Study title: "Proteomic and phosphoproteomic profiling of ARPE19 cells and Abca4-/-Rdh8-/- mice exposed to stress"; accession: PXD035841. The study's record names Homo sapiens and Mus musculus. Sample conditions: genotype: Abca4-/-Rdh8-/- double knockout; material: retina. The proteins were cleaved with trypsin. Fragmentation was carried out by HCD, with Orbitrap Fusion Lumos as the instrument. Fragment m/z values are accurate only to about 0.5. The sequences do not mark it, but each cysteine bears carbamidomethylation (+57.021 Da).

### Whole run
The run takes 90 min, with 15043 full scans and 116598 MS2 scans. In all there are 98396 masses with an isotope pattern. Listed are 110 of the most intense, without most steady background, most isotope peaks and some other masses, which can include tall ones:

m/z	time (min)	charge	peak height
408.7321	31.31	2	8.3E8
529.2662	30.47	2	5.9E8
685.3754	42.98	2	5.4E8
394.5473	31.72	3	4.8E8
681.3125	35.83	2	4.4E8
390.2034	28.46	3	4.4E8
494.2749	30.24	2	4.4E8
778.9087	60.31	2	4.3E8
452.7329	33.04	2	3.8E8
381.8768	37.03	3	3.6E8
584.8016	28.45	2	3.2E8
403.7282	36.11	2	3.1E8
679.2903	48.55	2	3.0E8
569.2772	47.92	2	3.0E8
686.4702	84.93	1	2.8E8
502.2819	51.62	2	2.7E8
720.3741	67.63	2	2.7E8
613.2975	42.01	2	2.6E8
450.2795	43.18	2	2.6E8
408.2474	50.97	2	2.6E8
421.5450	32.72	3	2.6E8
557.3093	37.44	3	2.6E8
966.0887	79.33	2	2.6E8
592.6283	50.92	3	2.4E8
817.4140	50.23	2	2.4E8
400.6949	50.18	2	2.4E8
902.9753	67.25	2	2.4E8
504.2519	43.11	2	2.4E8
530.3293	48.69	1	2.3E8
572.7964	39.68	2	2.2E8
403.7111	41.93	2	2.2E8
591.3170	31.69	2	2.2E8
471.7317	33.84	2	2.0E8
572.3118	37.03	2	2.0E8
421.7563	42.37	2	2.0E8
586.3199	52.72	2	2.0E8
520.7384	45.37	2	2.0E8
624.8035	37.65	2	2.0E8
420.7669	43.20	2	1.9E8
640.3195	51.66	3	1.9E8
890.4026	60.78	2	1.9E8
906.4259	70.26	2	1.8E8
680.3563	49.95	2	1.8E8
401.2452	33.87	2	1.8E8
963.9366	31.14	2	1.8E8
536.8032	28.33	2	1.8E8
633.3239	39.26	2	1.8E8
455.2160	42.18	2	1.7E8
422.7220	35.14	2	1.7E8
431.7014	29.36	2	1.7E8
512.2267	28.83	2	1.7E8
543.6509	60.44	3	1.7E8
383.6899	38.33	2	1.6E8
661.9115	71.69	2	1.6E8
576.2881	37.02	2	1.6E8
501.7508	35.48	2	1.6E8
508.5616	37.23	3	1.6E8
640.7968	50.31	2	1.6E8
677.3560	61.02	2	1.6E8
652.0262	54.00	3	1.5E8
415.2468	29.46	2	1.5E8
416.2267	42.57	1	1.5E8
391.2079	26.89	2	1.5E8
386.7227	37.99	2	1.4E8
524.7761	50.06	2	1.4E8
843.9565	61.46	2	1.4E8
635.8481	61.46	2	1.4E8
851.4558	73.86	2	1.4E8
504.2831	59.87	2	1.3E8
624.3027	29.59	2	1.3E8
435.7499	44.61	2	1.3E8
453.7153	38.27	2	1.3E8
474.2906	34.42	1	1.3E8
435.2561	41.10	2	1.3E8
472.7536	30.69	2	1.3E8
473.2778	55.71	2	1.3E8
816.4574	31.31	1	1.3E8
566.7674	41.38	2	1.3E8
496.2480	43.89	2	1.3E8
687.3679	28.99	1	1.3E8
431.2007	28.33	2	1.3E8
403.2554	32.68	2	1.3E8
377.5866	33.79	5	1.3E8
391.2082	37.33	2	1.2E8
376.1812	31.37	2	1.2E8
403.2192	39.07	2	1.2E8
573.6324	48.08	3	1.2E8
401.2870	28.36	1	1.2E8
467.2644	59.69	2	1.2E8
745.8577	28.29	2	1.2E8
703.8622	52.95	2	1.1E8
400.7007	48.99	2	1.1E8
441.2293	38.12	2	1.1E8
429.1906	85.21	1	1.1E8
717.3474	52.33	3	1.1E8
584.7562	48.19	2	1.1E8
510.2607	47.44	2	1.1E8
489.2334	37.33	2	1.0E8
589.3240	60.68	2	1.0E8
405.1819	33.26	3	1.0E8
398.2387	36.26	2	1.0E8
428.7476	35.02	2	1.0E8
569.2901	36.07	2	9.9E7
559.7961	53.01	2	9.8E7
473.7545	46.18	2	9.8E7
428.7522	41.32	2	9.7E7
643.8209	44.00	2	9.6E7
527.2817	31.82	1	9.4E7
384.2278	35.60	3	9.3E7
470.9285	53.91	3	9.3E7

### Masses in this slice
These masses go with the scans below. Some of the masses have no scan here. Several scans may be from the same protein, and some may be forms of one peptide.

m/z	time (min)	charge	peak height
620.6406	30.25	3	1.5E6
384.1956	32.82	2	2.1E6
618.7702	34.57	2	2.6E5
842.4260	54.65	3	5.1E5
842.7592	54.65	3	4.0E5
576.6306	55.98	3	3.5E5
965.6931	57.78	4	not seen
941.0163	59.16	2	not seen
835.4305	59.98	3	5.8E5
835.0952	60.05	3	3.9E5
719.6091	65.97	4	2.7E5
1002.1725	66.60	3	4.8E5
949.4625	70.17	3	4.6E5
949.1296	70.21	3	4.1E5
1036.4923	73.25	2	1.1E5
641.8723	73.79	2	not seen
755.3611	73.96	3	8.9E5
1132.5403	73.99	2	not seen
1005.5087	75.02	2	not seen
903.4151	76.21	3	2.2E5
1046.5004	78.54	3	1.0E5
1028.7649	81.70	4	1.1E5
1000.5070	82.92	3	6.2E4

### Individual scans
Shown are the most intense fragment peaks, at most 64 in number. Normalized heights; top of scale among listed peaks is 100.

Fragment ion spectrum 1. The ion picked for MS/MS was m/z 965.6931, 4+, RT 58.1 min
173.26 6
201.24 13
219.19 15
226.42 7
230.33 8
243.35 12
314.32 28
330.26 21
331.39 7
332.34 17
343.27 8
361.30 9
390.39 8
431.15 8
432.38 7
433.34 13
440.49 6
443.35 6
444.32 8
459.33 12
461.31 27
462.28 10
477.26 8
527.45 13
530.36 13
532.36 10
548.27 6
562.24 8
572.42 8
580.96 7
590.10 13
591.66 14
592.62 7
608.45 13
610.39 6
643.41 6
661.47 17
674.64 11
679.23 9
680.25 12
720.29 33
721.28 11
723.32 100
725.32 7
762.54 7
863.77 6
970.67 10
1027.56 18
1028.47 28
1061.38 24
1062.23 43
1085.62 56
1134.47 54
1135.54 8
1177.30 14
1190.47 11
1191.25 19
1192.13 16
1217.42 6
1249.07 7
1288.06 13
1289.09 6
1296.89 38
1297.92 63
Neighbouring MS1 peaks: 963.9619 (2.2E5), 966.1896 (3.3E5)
Ion assignments: y5 720.29, y8²⁺ +Q(deam)MD 548.27, y12²⁺ 723.32, y20²⁺ 1134.47, y22²⁺ +GG 1191.25, y24²⁺ +PN 1296.89, y29³⁺ 1027.56, y30³⁺ +T 1061.38, b2 +MS 219.19, b3 +L 332.34, b4 +E 461.31, b5 +F 608.45, b6 +A 679.23, y3-H2O 477.26, b2-H2O 201.24, b3-H2O 314.32, b4-H2O 443.35, b6-H2O 661.47, b7-H2O 762.54, a4 433.34, b4 isotope 462.28, y5 isotope 721.28
Match: MSLEFATGDSTQPNGGLSHTGTPKPPGVQ(deam)MDQPCCR [0.35]; or MSLEFATGDSTQPNGGLSHTGTPKPPGVQMDQ(deam)PCCR [0.35]; or MSLEFATGDSTQPNGGLSHTGTPKPPGVQMDQPCCR via the M+1 peak [0.05]; or something unlisted [0.25]

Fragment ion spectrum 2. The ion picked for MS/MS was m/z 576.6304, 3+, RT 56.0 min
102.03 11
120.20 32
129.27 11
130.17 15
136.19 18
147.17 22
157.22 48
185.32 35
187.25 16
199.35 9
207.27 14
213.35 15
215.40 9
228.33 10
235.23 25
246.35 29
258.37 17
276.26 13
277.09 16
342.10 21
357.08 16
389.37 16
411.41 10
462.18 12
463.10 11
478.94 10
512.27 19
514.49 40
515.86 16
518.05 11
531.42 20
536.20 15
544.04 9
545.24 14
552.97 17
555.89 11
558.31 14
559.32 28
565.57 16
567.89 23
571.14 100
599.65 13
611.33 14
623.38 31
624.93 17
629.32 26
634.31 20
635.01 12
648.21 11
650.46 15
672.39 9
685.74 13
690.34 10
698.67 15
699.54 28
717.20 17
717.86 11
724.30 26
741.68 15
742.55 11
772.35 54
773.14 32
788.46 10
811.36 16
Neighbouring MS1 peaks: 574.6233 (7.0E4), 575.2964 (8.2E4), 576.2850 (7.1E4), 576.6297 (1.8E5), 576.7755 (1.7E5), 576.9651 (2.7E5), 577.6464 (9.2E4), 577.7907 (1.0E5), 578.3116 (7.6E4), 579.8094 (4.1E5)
Ion assignments: y1 +K 147.17, y2 +V 246.35, y9²⁺ 552.97, y12²⁺ +FEY 772.35, b2 +AL 185.32, y1-H2O 129.27, y2-H2O 228.33, a2 157.22, immonium F 120.20, immonium Y 136.19
Match: ALFEYILHHENDVK [0.99]

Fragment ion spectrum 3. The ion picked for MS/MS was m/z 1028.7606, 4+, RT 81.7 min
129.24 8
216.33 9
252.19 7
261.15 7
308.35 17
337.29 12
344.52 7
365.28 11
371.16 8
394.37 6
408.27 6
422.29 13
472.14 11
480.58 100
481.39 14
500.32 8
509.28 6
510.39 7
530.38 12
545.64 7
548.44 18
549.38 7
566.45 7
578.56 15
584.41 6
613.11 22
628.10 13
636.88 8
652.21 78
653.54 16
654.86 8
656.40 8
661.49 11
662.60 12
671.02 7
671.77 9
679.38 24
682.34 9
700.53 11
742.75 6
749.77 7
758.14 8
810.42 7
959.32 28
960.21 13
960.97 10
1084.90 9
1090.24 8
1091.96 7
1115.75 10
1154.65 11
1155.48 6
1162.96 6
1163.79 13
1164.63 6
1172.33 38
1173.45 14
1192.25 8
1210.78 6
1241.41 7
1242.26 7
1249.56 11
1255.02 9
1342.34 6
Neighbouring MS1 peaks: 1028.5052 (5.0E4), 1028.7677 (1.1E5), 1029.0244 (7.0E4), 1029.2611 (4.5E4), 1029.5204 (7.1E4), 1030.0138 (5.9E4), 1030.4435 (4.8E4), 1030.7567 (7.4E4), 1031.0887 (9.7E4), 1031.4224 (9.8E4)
Ion assignments: y2 +NK 261.15, y3 +F 408.27, y5 +PF 652.21, y8 +PPL 959.32, y8²⁺ 480.58, y9²⁺ +M 545.64, y21²⁺ 1091.96, b4 472.14, b10²⁺ 578.56, b21²⁺ 1115.75, b22²⁺ +I 1172.33, b24²⁺ +PG 1249.56, b6-H2O 679.38, b22-H2O²⁺ 1162.96, y8 isotope 960.21
Match: SQQQKPEEEAVSSSQSPTATEIPGPLGSGLMPPLPFFNK via the M+1 peak [0.40]; or SQQQKPEEEAVSSSQ(deam)SPTATEIPGPLGSGLMPPLPFFNK [0.35]; or something unlisted [0.25]
Either deamidation, or the instrument picked a heavier isotope.

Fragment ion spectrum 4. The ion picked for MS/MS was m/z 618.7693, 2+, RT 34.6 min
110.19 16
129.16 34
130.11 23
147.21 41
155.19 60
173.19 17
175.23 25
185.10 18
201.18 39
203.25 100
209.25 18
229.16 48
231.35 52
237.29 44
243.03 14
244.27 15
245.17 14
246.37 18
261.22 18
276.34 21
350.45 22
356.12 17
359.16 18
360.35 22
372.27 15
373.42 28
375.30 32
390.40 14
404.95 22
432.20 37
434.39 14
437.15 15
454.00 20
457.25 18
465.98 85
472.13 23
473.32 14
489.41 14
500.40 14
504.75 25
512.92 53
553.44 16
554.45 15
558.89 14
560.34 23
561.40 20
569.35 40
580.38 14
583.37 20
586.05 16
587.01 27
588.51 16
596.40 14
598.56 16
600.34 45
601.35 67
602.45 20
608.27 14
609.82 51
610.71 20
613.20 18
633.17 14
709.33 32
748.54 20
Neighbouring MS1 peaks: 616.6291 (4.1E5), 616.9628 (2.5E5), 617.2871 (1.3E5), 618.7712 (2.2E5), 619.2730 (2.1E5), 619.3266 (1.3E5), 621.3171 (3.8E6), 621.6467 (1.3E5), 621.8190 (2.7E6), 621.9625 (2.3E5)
Ion assignments: y1 +K 147.21, y2 +E 276.34, y3 +V 375.30, y6 +DEE 748.54, y9²⁺ +MEE 569.35, b2 +VM 231.35, b3 +E 360.35, b4 +E 489.41, y1-H2O 129.16, a2 203.25, p-H2O²⁺ 609.82
Match: VMEEDEEVEK [0.99]

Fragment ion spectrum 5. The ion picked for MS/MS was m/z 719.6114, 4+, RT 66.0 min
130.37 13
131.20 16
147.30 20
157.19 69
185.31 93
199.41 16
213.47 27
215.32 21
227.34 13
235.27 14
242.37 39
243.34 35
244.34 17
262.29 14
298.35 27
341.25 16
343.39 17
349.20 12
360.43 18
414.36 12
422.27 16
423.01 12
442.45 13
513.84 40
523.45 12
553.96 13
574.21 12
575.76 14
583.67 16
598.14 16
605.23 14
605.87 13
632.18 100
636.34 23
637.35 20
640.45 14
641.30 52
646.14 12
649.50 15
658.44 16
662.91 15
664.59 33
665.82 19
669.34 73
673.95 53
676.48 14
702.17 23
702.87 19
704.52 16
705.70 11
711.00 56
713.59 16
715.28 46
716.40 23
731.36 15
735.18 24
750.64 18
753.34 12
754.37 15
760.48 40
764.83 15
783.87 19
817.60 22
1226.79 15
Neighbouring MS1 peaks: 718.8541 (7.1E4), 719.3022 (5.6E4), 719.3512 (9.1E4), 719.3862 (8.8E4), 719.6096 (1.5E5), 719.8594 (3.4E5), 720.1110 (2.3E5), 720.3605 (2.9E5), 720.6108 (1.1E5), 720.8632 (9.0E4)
Ion assignments: y1 +K 147.30, y2 +D 262.29, y3 +S 349.20, y10²⁺ 583.67, y11²⁺ +P 632.18, y17³⁺ 664.59, y19³⁺ +SL 731.36, y20³⁺ +S 760.48, b2 +AL 185.31, b3 +L 298.35, a2 157.19, p-H2O⁴⁺ 715.28
Match: ALLQTASSLAPHMYEPHFNFATVSDK [0.99]

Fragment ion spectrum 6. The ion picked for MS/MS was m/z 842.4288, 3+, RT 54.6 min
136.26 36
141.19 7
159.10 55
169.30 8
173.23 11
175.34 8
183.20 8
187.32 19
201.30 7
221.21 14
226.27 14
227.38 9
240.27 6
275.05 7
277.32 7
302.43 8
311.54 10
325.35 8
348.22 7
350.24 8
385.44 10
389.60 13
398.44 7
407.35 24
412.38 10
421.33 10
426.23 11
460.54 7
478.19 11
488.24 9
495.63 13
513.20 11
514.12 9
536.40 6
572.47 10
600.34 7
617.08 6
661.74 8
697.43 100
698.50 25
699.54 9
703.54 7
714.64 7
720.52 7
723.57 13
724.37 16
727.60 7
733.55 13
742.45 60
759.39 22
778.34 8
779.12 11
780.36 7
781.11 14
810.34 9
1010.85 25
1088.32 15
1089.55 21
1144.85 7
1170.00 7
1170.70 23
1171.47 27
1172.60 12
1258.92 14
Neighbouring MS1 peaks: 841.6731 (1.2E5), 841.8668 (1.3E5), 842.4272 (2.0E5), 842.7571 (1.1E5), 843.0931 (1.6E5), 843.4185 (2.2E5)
Ion assignments: y1 +R 175.34, y3 +PI 385.44, y4 +Q 513.20, y5 +S 600.34, y6 +P 697.43, y10²⁺ 572.47, y13²⁺ +SQS 723.57, y18²⁺ 1010.85, b2 +SV 187.32, b3 +Y 350.24, b4 +G 407.35, y13-H2O²⁺ 714.64, b2-H2O 169.30, b15-H2O²⁺ 781.11, a2 159.10, immonium Y 136.26, y6 isotope 698.50
Match: SVYGVTDETQSQSPVHIPSQPIR [0.99]

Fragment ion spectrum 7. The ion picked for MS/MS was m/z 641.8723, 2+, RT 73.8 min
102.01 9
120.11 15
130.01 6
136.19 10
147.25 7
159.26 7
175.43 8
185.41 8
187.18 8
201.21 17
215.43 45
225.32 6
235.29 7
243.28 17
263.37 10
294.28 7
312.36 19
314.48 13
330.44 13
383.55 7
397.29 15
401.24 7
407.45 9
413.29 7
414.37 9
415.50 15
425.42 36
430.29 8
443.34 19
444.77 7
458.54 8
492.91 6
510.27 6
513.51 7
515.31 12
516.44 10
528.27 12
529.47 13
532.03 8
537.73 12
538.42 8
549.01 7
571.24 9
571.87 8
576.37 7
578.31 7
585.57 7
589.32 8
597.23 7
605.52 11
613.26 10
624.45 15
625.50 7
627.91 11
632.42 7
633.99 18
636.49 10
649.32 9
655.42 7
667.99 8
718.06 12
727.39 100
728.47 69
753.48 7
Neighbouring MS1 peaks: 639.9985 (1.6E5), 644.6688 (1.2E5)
Ion assignments: y1 +R 175.43, y3 +LL 401.24, y4 +N 515.31, y6 +PD 727.39, b2 +EI 243.28, b3 +S 330.44, b4 +L 443.34, b2-H2O 225.32, b3-H2O 312.36, b4-H2O 425.42, b5-H2O 538.42, a1 102.01, a2 215.43
Match: EISLLPDNLLR [0.90]

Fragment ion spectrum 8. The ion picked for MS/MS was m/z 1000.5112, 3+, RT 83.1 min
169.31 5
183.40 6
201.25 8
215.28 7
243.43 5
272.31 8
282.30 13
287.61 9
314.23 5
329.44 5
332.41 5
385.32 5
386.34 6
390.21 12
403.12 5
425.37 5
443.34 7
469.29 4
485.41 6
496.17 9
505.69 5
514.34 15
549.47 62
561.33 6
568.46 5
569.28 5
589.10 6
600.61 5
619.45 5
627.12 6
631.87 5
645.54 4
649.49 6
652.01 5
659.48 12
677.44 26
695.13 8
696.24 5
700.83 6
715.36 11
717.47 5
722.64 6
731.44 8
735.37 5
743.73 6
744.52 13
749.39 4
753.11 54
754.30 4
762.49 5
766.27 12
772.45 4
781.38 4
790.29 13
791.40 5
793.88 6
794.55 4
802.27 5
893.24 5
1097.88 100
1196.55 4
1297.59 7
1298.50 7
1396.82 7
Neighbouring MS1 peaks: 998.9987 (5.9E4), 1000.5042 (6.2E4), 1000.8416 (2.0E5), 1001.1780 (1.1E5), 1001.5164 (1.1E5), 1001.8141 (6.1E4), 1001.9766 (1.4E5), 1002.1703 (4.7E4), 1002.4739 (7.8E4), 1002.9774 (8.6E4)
Ion assignments: none made
Match: unidentified

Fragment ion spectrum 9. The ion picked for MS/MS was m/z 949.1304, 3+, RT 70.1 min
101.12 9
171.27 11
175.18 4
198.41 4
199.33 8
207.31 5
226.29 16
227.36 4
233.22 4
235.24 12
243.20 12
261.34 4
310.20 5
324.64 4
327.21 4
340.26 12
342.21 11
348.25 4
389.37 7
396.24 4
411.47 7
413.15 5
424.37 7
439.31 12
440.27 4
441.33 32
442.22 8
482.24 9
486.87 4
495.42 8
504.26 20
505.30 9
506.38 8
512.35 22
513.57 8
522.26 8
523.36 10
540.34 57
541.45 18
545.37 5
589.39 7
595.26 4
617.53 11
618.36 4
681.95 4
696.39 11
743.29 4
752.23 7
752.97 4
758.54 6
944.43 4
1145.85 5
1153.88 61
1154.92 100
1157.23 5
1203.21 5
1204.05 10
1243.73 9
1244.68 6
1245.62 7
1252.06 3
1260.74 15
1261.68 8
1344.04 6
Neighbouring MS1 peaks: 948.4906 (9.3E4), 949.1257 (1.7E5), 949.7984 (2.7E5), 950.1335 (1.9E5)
Ion assignments: y1 +R 175.18, y3 +FC 482.24, y4 +L 595.26, y5 +Y 758.54, y10 1243.73, y19²⁺ 1153.88, y20²⁺ +V 1203.21, b2 +TP 199.33, b3 +Q 327.21, b4 +N 441.33, b5 +V 540.34, b3-NH3 310.20, b4-NH3 424.37, b5-NH3 523.36, a2 171.27, a5 512.35, b5-H2O or b9²⁺ 522.26, b4 isotope 442.22, b5 isotope 541.45, y10 isotope 1244.68
Match: TPQNVPYQDLPHLVNADGQYLFCR [0.90]

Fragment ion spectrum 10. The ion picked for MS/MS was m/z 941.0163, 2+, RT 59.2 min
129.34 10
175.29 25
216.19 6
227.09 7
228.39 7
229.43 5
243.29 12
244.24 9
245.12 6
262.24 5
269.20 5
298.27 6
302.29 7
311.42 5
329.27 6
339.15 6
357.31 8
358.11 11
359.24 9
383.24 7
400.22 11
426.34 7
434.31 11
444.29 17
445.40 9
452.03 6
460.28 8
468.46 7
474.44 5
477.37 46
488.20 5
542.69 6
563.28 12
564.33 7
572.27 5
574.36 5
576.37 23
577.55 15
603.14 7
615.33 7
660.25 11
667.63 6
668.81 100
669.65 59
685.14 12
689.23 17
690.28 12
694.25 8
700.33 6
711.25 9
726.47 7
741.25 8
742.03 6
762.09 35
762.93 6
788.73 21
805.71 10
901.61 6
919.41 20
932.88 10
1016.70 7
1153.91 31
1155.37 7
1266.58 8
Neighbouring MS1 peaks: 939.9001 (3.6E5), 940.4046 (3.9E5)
Ion assignments: y1 +R 175.29, y5 477.37, y6 +V 576.37, y8 +VL 788.73, y9 +I 901.61, y10 +D 1016.70, y11 +H 1153.91, y12 +I 1266.58, b3 +LDK(carb) 400.22, b5 +SQ 615.33, y5-NH3 460.28, b3-NH3 383.24, y13-H2O²⁺ or y7 689.23
Match: LDK(carb)SQIHDIVLVGGSTR [0.35]; or (carb)-LDKSQIHDIVLVGGSTR [0.05]; or something unlisted [0.60]
These differ only in where the modification sits.

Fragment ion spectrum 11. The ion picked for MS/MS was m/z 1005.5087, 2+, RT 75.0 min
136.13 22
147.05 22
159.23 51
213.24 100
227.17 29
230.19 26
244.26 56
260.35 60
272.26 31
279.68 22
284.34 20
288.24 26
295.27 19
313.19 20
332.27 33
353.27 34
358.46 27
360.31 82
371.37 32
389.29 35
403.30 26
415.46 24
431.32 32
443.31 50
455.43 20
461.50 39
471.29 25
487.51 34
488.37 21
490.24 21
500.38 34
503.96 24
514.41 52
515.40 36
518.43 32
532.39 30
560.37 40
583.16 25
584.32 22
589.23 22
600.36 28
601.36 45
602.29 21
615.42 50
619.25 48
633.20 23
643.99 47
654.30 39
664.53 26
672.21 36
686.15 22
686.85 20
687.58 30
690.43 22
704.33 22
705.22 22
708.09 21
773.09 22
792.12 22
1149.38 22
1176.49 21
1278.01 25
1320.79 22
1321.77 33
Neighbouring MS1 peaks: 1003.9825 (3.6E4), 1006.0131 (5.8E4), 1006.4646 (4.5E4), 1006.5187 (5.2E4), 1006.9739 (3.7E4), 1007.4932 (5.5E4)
Ion assignments: none made
Match: not identified

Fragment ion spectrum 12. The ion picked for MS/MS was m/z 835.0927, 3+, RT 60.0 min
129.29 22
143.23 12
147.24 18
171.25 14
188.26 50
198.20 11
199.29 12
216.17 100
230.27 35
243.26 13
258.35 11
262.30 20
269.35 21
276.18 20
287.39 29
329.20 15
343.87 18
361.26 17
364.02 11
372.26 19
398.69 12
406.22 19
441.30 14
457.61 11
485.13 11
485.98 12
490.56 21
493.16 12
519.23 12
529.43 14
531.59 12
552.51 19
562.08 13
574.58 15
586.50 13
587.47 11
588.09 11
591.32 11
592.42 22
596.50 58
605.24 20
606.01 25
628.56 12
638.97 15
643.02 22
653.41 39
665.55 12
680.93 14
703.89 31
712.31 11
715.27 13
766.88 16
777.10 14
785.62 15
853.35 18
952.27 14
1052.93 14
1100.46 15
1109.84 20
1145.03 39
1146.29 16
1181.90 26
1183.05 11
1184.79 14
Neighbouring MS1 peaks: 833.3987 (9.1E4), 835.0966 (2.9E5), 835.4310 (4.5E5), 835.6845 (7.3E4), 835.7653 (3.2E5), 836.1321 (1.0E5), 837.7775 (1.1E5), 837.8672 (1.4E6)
Ion assignments: y1 +K 147.24, y2 +D 262.30, y3 +V 361.26, y4 +E 490.56, y5 +Y 653.41, y10 1181.90, y15³⁺ 588.09, y18²⁺ +ETL 1052.93, y20²⁺ +AL 1145.03, b2 +NT 216.17, b3 +A 287.39, b5 +LE 529.43, b10²⁺ 562.08, y1-H2O 129.29, b2-H2O 198.20, b2-NH3 199.29, b3-H2O 269.35, b11-H2O²⁺ 596.50, a2 188.26, y10 isotope 1183.05
Match: NTALETLHQNSITQVSIYEVDK [0.99]

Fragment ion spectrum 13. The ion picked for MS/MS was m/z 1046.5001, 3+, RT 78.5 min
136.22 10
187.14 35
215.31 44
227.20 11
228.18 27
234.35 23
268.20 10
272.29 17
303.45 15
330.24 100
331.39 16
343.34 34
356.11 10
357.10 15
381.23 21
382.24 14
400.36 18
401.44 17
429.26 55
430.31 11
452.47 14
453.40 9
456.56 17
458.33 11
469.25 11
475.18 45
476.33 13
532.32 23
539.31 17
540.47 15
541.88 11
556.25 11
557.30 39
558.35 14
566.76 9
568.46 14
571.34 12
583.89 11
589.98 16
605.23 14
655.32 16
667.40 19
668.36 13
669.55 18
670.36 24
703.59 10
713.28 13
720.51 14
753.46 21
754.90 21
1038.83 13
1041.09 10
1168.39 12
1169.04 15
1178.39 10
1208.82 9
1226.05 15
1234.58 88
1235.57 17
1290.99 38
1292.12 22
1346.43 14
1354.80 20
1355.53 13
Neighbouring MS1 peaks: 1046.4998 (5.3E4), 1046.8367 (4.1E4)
Ion assignments: y2 +RK 303.45, y4 +GD 475.18, y22²⁺ 1234.58, y23²⁺ +I 1290.99, y24²⁺ +Q 1355.53, b3 +DVD 330.24, b4 +V 429.26, b5 +Q 557.30, b6 +I 670.36, y3-H2O 400.36, y4-NH3 458.33, y5-H2O 571.34, b5-H2O 539.31, a2 187.14, b2 or b4²⁺ 215.31, immonium Y 136.22, b4 isotope 430.31, y4 isotope 476.33, b5 isotope 558.35
Match: DVDVQIDQESYLPEDIAGGVEIYNGDRK [0.90]

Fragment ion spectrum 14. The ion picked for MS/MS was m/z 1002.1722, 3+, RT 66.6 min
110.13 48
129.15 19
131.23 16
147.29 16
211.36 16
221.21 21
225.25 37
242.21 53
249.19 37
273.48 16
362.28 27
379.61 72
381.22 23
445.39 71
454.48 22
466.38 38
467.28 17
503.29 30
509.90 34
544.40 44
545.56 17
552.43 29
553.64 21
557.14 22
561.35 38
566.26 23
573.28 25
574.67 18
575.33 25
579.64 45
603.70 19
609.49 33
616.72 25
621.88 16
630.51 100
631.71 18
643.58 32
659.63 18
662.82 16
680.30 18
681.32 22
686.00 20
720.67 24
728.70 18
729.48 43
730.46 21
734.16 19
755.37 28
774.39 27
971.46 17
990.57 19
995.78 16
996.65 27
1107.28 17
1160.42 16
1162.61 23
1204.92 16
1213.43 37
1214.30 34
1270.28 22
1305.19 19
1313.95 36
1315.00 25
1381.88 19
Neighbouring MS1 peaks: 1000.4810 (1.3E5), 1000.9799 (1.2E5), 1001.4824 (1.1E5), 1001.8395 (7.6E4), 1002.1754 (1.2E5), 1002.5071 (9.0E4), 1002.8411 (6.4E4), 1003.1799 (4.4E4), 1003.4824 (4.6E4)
Ion assignments: y1 +K 147.29, y4 +GQL 445.39, y5 +V 544.40, y6 +V 643.58, y21²⁺ 1162.61, y22²⁺ +T 1213.43, y25²⁺ +HSI 1381.88, b2 +IQ 242.21, b4 +HS 466.38, b5 +I 579.64, b6 +T 680.30, b11²⁺ 630.51, b13²⁺ +PT 729.48, y1-H2O 129.15, b2-NH3 225.25, b3-NH3 362.28, b5-H2O 561.35, b13-H2O²⁺ 720.67, y7 or y14²⁺ 774.39, immonium H 110.13, y5 isotope 545.56
Match: IQHSITAQDHQPTPDSCIISMVVGQLK via the M+1 peak [0.85]; or something unlisted [0.15]

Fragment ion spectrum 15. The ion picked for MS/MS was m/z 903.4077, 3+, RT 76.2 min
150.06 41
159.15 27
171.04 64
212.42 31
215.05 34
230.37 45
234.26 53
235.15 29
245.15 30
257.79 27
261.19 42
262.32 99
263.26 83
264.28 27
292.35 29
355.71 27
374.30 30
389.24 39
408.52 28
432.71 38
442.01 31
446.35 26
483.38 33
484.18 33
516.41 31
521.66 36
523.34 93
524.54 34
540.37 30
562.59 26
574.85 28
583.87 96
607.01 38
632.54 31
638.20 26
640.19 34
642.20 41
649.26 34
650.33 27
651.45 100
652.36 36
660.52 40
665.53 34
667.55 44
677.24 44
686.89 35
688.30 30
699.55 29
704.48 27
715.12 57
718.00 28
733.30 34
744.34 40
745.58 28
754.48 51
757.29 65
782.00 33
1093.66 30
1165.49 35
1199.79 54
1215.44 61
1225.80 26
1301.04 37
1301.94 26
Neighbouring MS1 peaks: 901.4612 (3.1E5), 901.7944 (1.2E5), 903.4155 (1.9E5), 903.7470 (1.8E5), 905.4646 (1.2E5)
Ion assignments: none made
Match: unknown

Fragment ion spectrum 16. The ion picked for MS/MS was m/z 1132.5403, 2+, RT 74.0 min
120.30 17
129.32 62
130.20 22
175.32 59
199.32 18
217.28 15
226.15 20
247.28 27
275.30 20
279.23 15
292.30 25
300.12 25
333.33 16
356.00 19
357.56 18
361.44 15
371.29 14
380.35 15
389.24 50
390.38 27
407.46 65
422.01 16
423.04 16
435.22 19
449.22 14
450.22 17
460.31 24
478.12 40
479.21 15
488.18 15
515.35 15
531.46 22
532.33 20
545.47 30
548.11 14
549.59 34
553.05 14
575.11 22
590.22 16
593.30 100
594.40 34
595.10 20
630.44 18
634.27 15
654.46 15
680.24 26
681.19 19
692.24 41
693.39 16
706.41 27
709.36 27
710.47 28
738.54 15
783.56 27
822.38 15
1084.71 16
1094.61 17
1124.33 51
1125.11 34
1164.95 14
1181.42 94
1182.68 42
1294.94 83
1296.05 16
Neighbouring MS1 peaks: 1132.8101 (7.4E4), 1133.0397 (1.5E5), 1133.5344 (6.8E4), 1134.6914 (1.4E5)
Ion assignments: y1 +R 175.32, y3 +FL 435.22, y4 +N 549.59, y5 +C 709.36, y6 +L 822.38, b2 +KY 292.30, b3 +D 407.46, b4 +A 478.12, b5 +D 593.30, b6 +S 680.24, b10 1084.71, y4-H2O 531.46, b2-NH3 275.30, b3-H2O 389.24, b4-H2O 460.31, a4 450.22, immonium F 120.30, b4 isotope 479.21, b5 isotope 594.40
Match: KYDADSSGFISAAELCNFLR [0.99]

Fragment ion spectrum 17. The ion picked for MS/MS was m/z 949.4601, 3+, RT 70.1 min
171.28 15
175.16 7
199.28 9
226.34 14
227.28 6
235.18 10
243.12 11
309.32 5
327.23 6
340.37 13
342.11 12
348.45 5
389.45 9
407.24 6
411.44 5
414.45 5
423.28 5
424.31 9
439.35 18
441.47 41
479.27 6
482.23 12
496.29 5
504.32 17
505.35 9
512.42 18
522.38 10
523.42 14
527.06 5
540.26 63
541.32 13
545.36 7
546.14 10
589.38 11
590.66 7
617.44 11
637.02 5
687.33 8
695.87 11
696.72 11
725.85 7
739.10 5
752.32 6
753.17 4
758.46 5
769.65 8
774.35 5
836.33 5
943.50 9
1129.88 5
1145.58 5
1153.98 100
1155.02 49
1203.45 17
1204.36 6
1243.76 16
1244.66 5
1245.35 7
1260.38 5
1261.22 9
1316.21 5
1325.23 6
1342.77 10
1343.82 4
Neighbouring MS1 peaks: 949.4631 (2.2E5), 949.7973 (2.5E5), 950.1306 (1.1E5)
Ion assignments: y1 +R 175.16, y3 +FC 482.23, y5 +YL 758.46, y7 +GQ 943.50, y19²⁺ 1153.98, y20²⁺ +V 1203.45, b2 +TP 199.28, b3 +Q 327.23, b4 +N 441.47, b5 +V 540.26, b12²⁺ 695.87, b13²⁺ +L 752.32, b4-H2O 423.28, b4-NH3 424.31, b5-H2O or b9²⁺ 522.38, b12-NH3²⁺ or b12-H2O²⁺ 687.33, b5 isotope 541.32
Match: TPQNVPYQDLPHLVN(deam)ADGQYLFCR [0.45]; or TPQNVPYQDLPHLVNADGQYLFCR via the M+1 peak [0.40]; or TPQNVPYQ(deam)DLPHLVNADGQYLFCR [0.10]

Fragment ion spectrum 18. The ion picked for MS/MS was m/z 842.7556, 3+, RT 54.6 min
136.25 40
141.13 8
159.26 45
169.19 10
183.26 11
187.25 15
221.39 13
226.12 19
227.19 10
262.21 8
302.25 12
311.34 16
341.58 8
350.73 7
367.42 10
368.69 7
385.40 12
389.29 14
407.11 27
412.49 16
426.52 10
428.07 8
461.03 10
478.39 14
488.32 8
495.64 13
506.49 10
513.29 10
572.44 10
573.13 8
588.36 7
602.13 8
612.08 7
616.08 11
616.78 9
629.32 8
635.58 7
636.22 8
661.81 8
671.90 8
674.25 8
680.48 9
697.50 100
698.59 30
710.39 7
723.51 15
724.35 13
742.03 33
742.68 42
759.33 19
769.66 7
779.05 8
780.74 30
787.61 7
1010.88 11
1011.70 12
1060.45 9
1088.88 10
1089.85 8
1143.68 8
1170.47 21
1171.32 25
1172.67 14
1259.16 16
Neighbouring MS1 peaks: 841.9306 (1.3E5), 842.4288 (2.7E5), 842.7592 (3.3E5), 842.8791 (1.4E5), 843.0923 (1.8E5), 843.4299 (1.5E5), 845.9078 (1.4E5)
Relative to scan 6, this peptide measures about 0.98 Da heavier. Shared peaks include scan 6's b2, b4, y3, y4, y6, y10²⁺, y13²⁺ and y18²⁺.
Ion assignments: y3 +PIR 385.40, y4 +Q 513.29, y6 +PS 697.50, y10 1143.68, y10²⁺ 572.44, y11²⁺ +S 616.08, y13²⁺ +SQ 723.51, y18²⁺ 1010.88, y19²⁺ +V 1060.45, y21²⁺ +YG 1170.47, y21³⁺ 780.74, b2 +SV 187.25, b4 +YG 407.11, b5 +V 506.49, b8²⁺ +TDE 426.52, y3-H2O 367.42, b2-H2O 169.19, b4-H2O 389.29, b5-H2O 488.32, a2 159.26, a5 478.39, immonium Y 136.25, y6 isotope 698.59
Match: SVYGVTDETQ(deam)SQSPVHIPSQPIR [0.60]; or SVYGVTDETQSQ(deam)SPVHIPSQPIR [0.25]; or SVYGVTDETQSQSPVHIPSQPIR via the M+1 peak [0.05]

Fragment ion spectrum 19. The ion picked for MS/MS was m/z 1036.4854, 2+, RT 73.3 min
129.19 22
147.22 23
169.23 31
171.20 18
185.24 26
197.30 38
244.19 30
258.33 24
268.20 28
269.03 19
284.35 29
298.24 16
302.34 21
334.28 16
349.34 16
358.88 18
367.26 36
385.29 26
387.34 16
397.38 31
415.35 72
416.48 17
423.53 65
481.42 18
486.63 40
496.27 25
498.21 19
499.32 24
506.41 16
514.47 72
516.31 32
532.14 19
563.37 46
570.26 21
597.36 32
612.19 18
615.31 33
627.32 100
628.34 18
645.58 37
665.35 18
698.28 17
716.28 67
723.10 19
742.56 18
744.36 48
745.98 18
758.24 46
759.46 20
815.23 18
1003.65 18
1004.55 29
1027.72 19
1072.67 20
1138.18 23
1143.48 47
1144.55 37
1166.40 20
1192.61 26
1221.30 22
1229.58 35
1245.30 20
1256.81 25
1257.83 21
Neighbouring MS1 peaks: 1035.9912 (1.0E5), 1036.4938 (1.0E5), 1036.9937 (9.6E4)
Ion assignments: y1 +K 147.22, y3 +FE 423.53, y4 +M(ox) 570.26, y5 +G 627.32, y6 +M 758.24, y9 +SNL 1072.67, y10 +A 1143.48, y11 +L 1256.81, b2 +VP 197.30, b3 +S 284.35, b4 +T 385.29, b5 +E 514.47, b6 +T 615.31, b7 +E 744.36, b8 +A 815.23, y1-H2O 129.19, b4-H2O 367.26, b5-H2O 496.27, b6-H2O 597.36, a2 169.23, y5 isotope 628.34, y10 isotope 1144.55, y11 isotope 1257.83
Match: VPSTETEALASNLMGM(ox)FEK via the M+1 peak [0.65]; or VPSTETEALASN(deam)LMGM(ox)FEK [0.15]; or something unlisted [0.20]
Either deamidation, or the instrument picked a heavier isotope.

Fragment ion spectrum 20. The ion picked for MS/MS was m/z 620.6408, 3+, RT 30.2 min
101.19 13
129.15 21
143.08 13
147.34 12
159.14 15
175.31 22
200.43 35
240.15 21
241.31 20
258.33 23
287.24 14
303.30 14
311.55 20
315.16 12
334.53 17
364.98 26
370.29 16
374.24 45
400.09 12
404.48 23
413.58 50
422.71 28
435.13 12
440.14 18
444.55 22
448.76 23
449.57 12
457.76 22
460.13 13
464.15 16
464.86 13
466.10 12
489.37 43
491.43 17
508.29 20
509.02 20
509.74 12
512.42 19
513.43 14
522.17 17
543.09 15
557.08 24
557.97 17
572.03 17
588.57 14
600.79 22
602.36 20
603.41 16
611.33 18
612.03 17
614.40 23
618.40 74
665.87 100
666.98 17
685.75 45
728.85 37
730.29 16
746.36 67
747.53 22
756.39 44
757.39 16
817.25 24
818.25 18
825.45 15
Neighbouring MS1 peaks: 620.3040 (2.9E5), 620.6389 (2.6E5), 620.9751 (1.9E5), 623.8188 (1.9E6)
Ion assignments: y7 746.36, y8 +A 817.25, y10²⁺ +AK 509.02, y14²⁺ 730.29, b10²⁺ 522.17, y1-H2O 129.15, y7 isotope 747.53
Match: AEAENEAEAKAEAKAEAK [0.50]; or something unlisted [0.50]

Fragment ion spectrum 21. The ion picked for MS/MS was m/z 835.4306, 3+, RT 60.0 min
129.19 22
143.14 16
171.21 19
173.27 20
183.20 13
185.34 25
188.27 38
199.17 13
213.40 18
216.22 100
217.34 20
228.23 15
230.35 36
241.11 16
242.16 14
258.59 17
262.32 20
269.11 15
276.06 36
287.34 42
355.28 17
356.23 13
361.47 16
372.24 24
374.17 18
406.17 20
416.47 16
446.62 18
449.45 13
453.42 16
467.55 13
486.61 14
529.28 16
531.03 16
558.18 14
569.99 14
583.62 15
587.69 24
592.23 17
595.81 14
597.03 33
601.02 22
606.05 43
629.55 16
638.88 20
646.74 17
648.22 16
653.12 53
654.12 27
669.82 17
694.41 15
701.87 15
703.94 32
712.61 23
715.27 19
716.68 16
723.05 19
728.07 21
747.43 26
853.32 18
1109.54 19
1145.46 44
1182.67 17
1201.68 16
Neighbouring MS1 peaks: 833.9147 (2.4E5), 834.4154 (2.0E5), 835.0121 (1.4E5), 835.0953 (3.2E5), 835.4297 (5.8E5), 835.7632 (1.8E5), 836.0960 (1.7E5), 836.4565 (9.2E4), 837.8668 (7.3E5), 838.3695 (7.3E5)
Ion assignments: y2 +DK 262.32, y3 +V 361.47, y11²⁺ 648.22, y19²⁺ 1109.54, b2 +NT 216.22, b3 +A 287.34, b5 +LE 529.28, b13²⁺ 712.61, y1-H2O 129.19, b2-NH3 199.17, a2 188.27, b12-H2O²⁺ or y5 653.12
Match: NTALETLHQNSITQVSIYEVDK via the M+1 peak [0.45]; or NTALETLHQNSITQ(deam)VSIYEVDK [0.20]; or something unlisted [0.35]
Either deamidation, or the instrument picked a heavier isotope.

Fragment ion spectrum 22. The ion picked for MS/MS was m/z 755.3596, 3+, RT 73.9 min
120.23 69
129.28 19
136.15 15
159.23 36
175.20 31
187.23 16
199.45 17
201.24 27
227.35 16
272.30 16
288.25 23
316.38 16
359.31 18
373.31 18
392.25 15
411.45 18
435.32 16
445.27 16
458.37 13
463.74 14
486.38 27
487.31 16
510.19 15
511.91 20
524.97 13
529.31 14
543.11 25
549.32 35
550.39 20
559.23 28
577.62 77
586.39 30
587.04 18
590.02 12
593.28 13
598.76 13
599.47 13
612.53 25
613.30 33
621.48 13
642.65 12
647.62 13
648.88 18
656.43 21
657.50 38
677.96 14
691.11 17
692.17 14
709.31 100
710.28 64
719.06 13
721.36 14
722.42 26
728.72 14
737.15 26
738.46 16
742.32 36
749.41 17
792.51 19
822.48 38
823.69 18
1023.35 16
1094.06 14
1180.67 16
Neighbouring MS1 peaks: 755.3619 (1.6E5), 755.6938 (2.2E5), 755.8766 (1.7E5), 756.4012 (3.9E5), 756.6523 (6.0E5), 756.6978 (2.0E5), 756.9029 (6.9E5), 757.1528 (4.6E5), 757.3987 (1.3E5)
Same neutral mass as scan 16, in a different charge state and at about the same time. The peaks in common include scan 16's b5, y1, y3, y4, y5 and y6.
Ion assignments: y1 +R 175.20, y2 +L 288.25, y3 +F 435.32, y4 +N 549.32, y5 +C 709.31, y6 +L 822.48, y8²⁺ +AE 511.91, y10 +SA 1180.67, y11²⁺ +I 647.62, b5 593.28, b9²⁺ 486.38, b10²⁺ +I 543.11, b11²⁺ +S 586.39, b13²⁺ +AA 657.50, immonium F 120.23, immonium Y 136.15
Match: KYDADSSGFISAAELCNFLR [0.99]

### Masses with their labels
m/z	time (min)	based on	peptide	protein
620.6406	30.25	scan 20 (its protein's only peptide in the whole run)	AEAENEAEAKAEAKAEAK (uncertain)	Dusp9, if the peptide is right (rests on one peptide)
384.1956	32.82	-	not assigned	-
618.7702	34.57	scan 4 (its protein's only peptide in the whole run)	VMEEDEEVEK	Lrit2 (rests on one peptide)
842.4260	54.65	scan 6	SVYGVTDETQSQSPVHIPSQPIR	Rgs6
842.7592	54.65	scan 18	SVYGVTDETQ(deam)SQSPVHIPSQPIR (modification uncertain)	Rgs6
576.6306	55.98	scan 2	ALFEYILHHENDVK	Ttc8
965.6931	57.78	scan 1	MSLEFATGDSTQPNGGLSHTGTPKPPGVQ(deam)MDQPCCR (only a guess)	Sh3gl2, if the peptide is right
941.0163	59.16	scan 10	LDK(carb)SQIHDIVLVGGSTR (only a guess)	Hspa8, if the peptide is right
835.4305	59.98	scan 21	NTALETLHQNSITQVSIYEVDK via the M+1 peak (only a guess)	Arpc1a, if the peptide is right
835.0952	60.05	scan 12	NTALETLHQNSITQVSIYEVDK	Arpc1a
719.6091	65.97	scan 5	ALLQTASSLAPHMYEPHFNFATVSDK	Ttc8
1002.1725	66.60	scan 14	IQHSITAQDHQPTPDSCIISMVVGQLK via the M+1 peak	Nutf2
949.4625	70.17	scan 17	TPQNVPYQDLPHLVN(deam)ADGQYLFCR (modification uncertain)	Mgll
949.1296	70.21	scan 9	TPQNVPYQDLPHLVNADGQYLFCR	Mgll
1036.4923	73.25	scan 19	VPSTETEALASNLMGM(ox)FEK via the M+1 peak (uncertain)	Gdi1
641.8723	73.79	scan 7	EISLLPDNLLR	Pdk1
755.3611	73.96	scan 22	KYDADSSGFISAAELCNFLR	Scgn
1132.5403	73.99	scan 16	KYDADSSGFISAAELCNFLR	Scgn
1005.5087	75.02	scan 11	not assigned	-
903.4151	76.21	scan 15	not assigned	-
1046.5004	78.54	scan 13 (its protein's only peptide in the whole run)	DVDVQIDQESYLPEDIAGGVEIYNGDRK	ATP6V1E1 (rests on one peptide)
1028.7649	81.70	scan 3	SQQQKPEEEAVSSSQSPTATEIPGPLGSGLMPPLPFFNK via the M+1 peak (only a guess)	Rtn1, if the peptide is right
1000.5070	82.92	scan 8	not assigned	-

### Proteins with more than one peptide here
- Scans 2 and 5: 2 peptides of Tetratricopeptide repeat protein 8 (Ttc8, Q8VD72). These scans cover residues 194-207 and 452-477 of its 515 residues.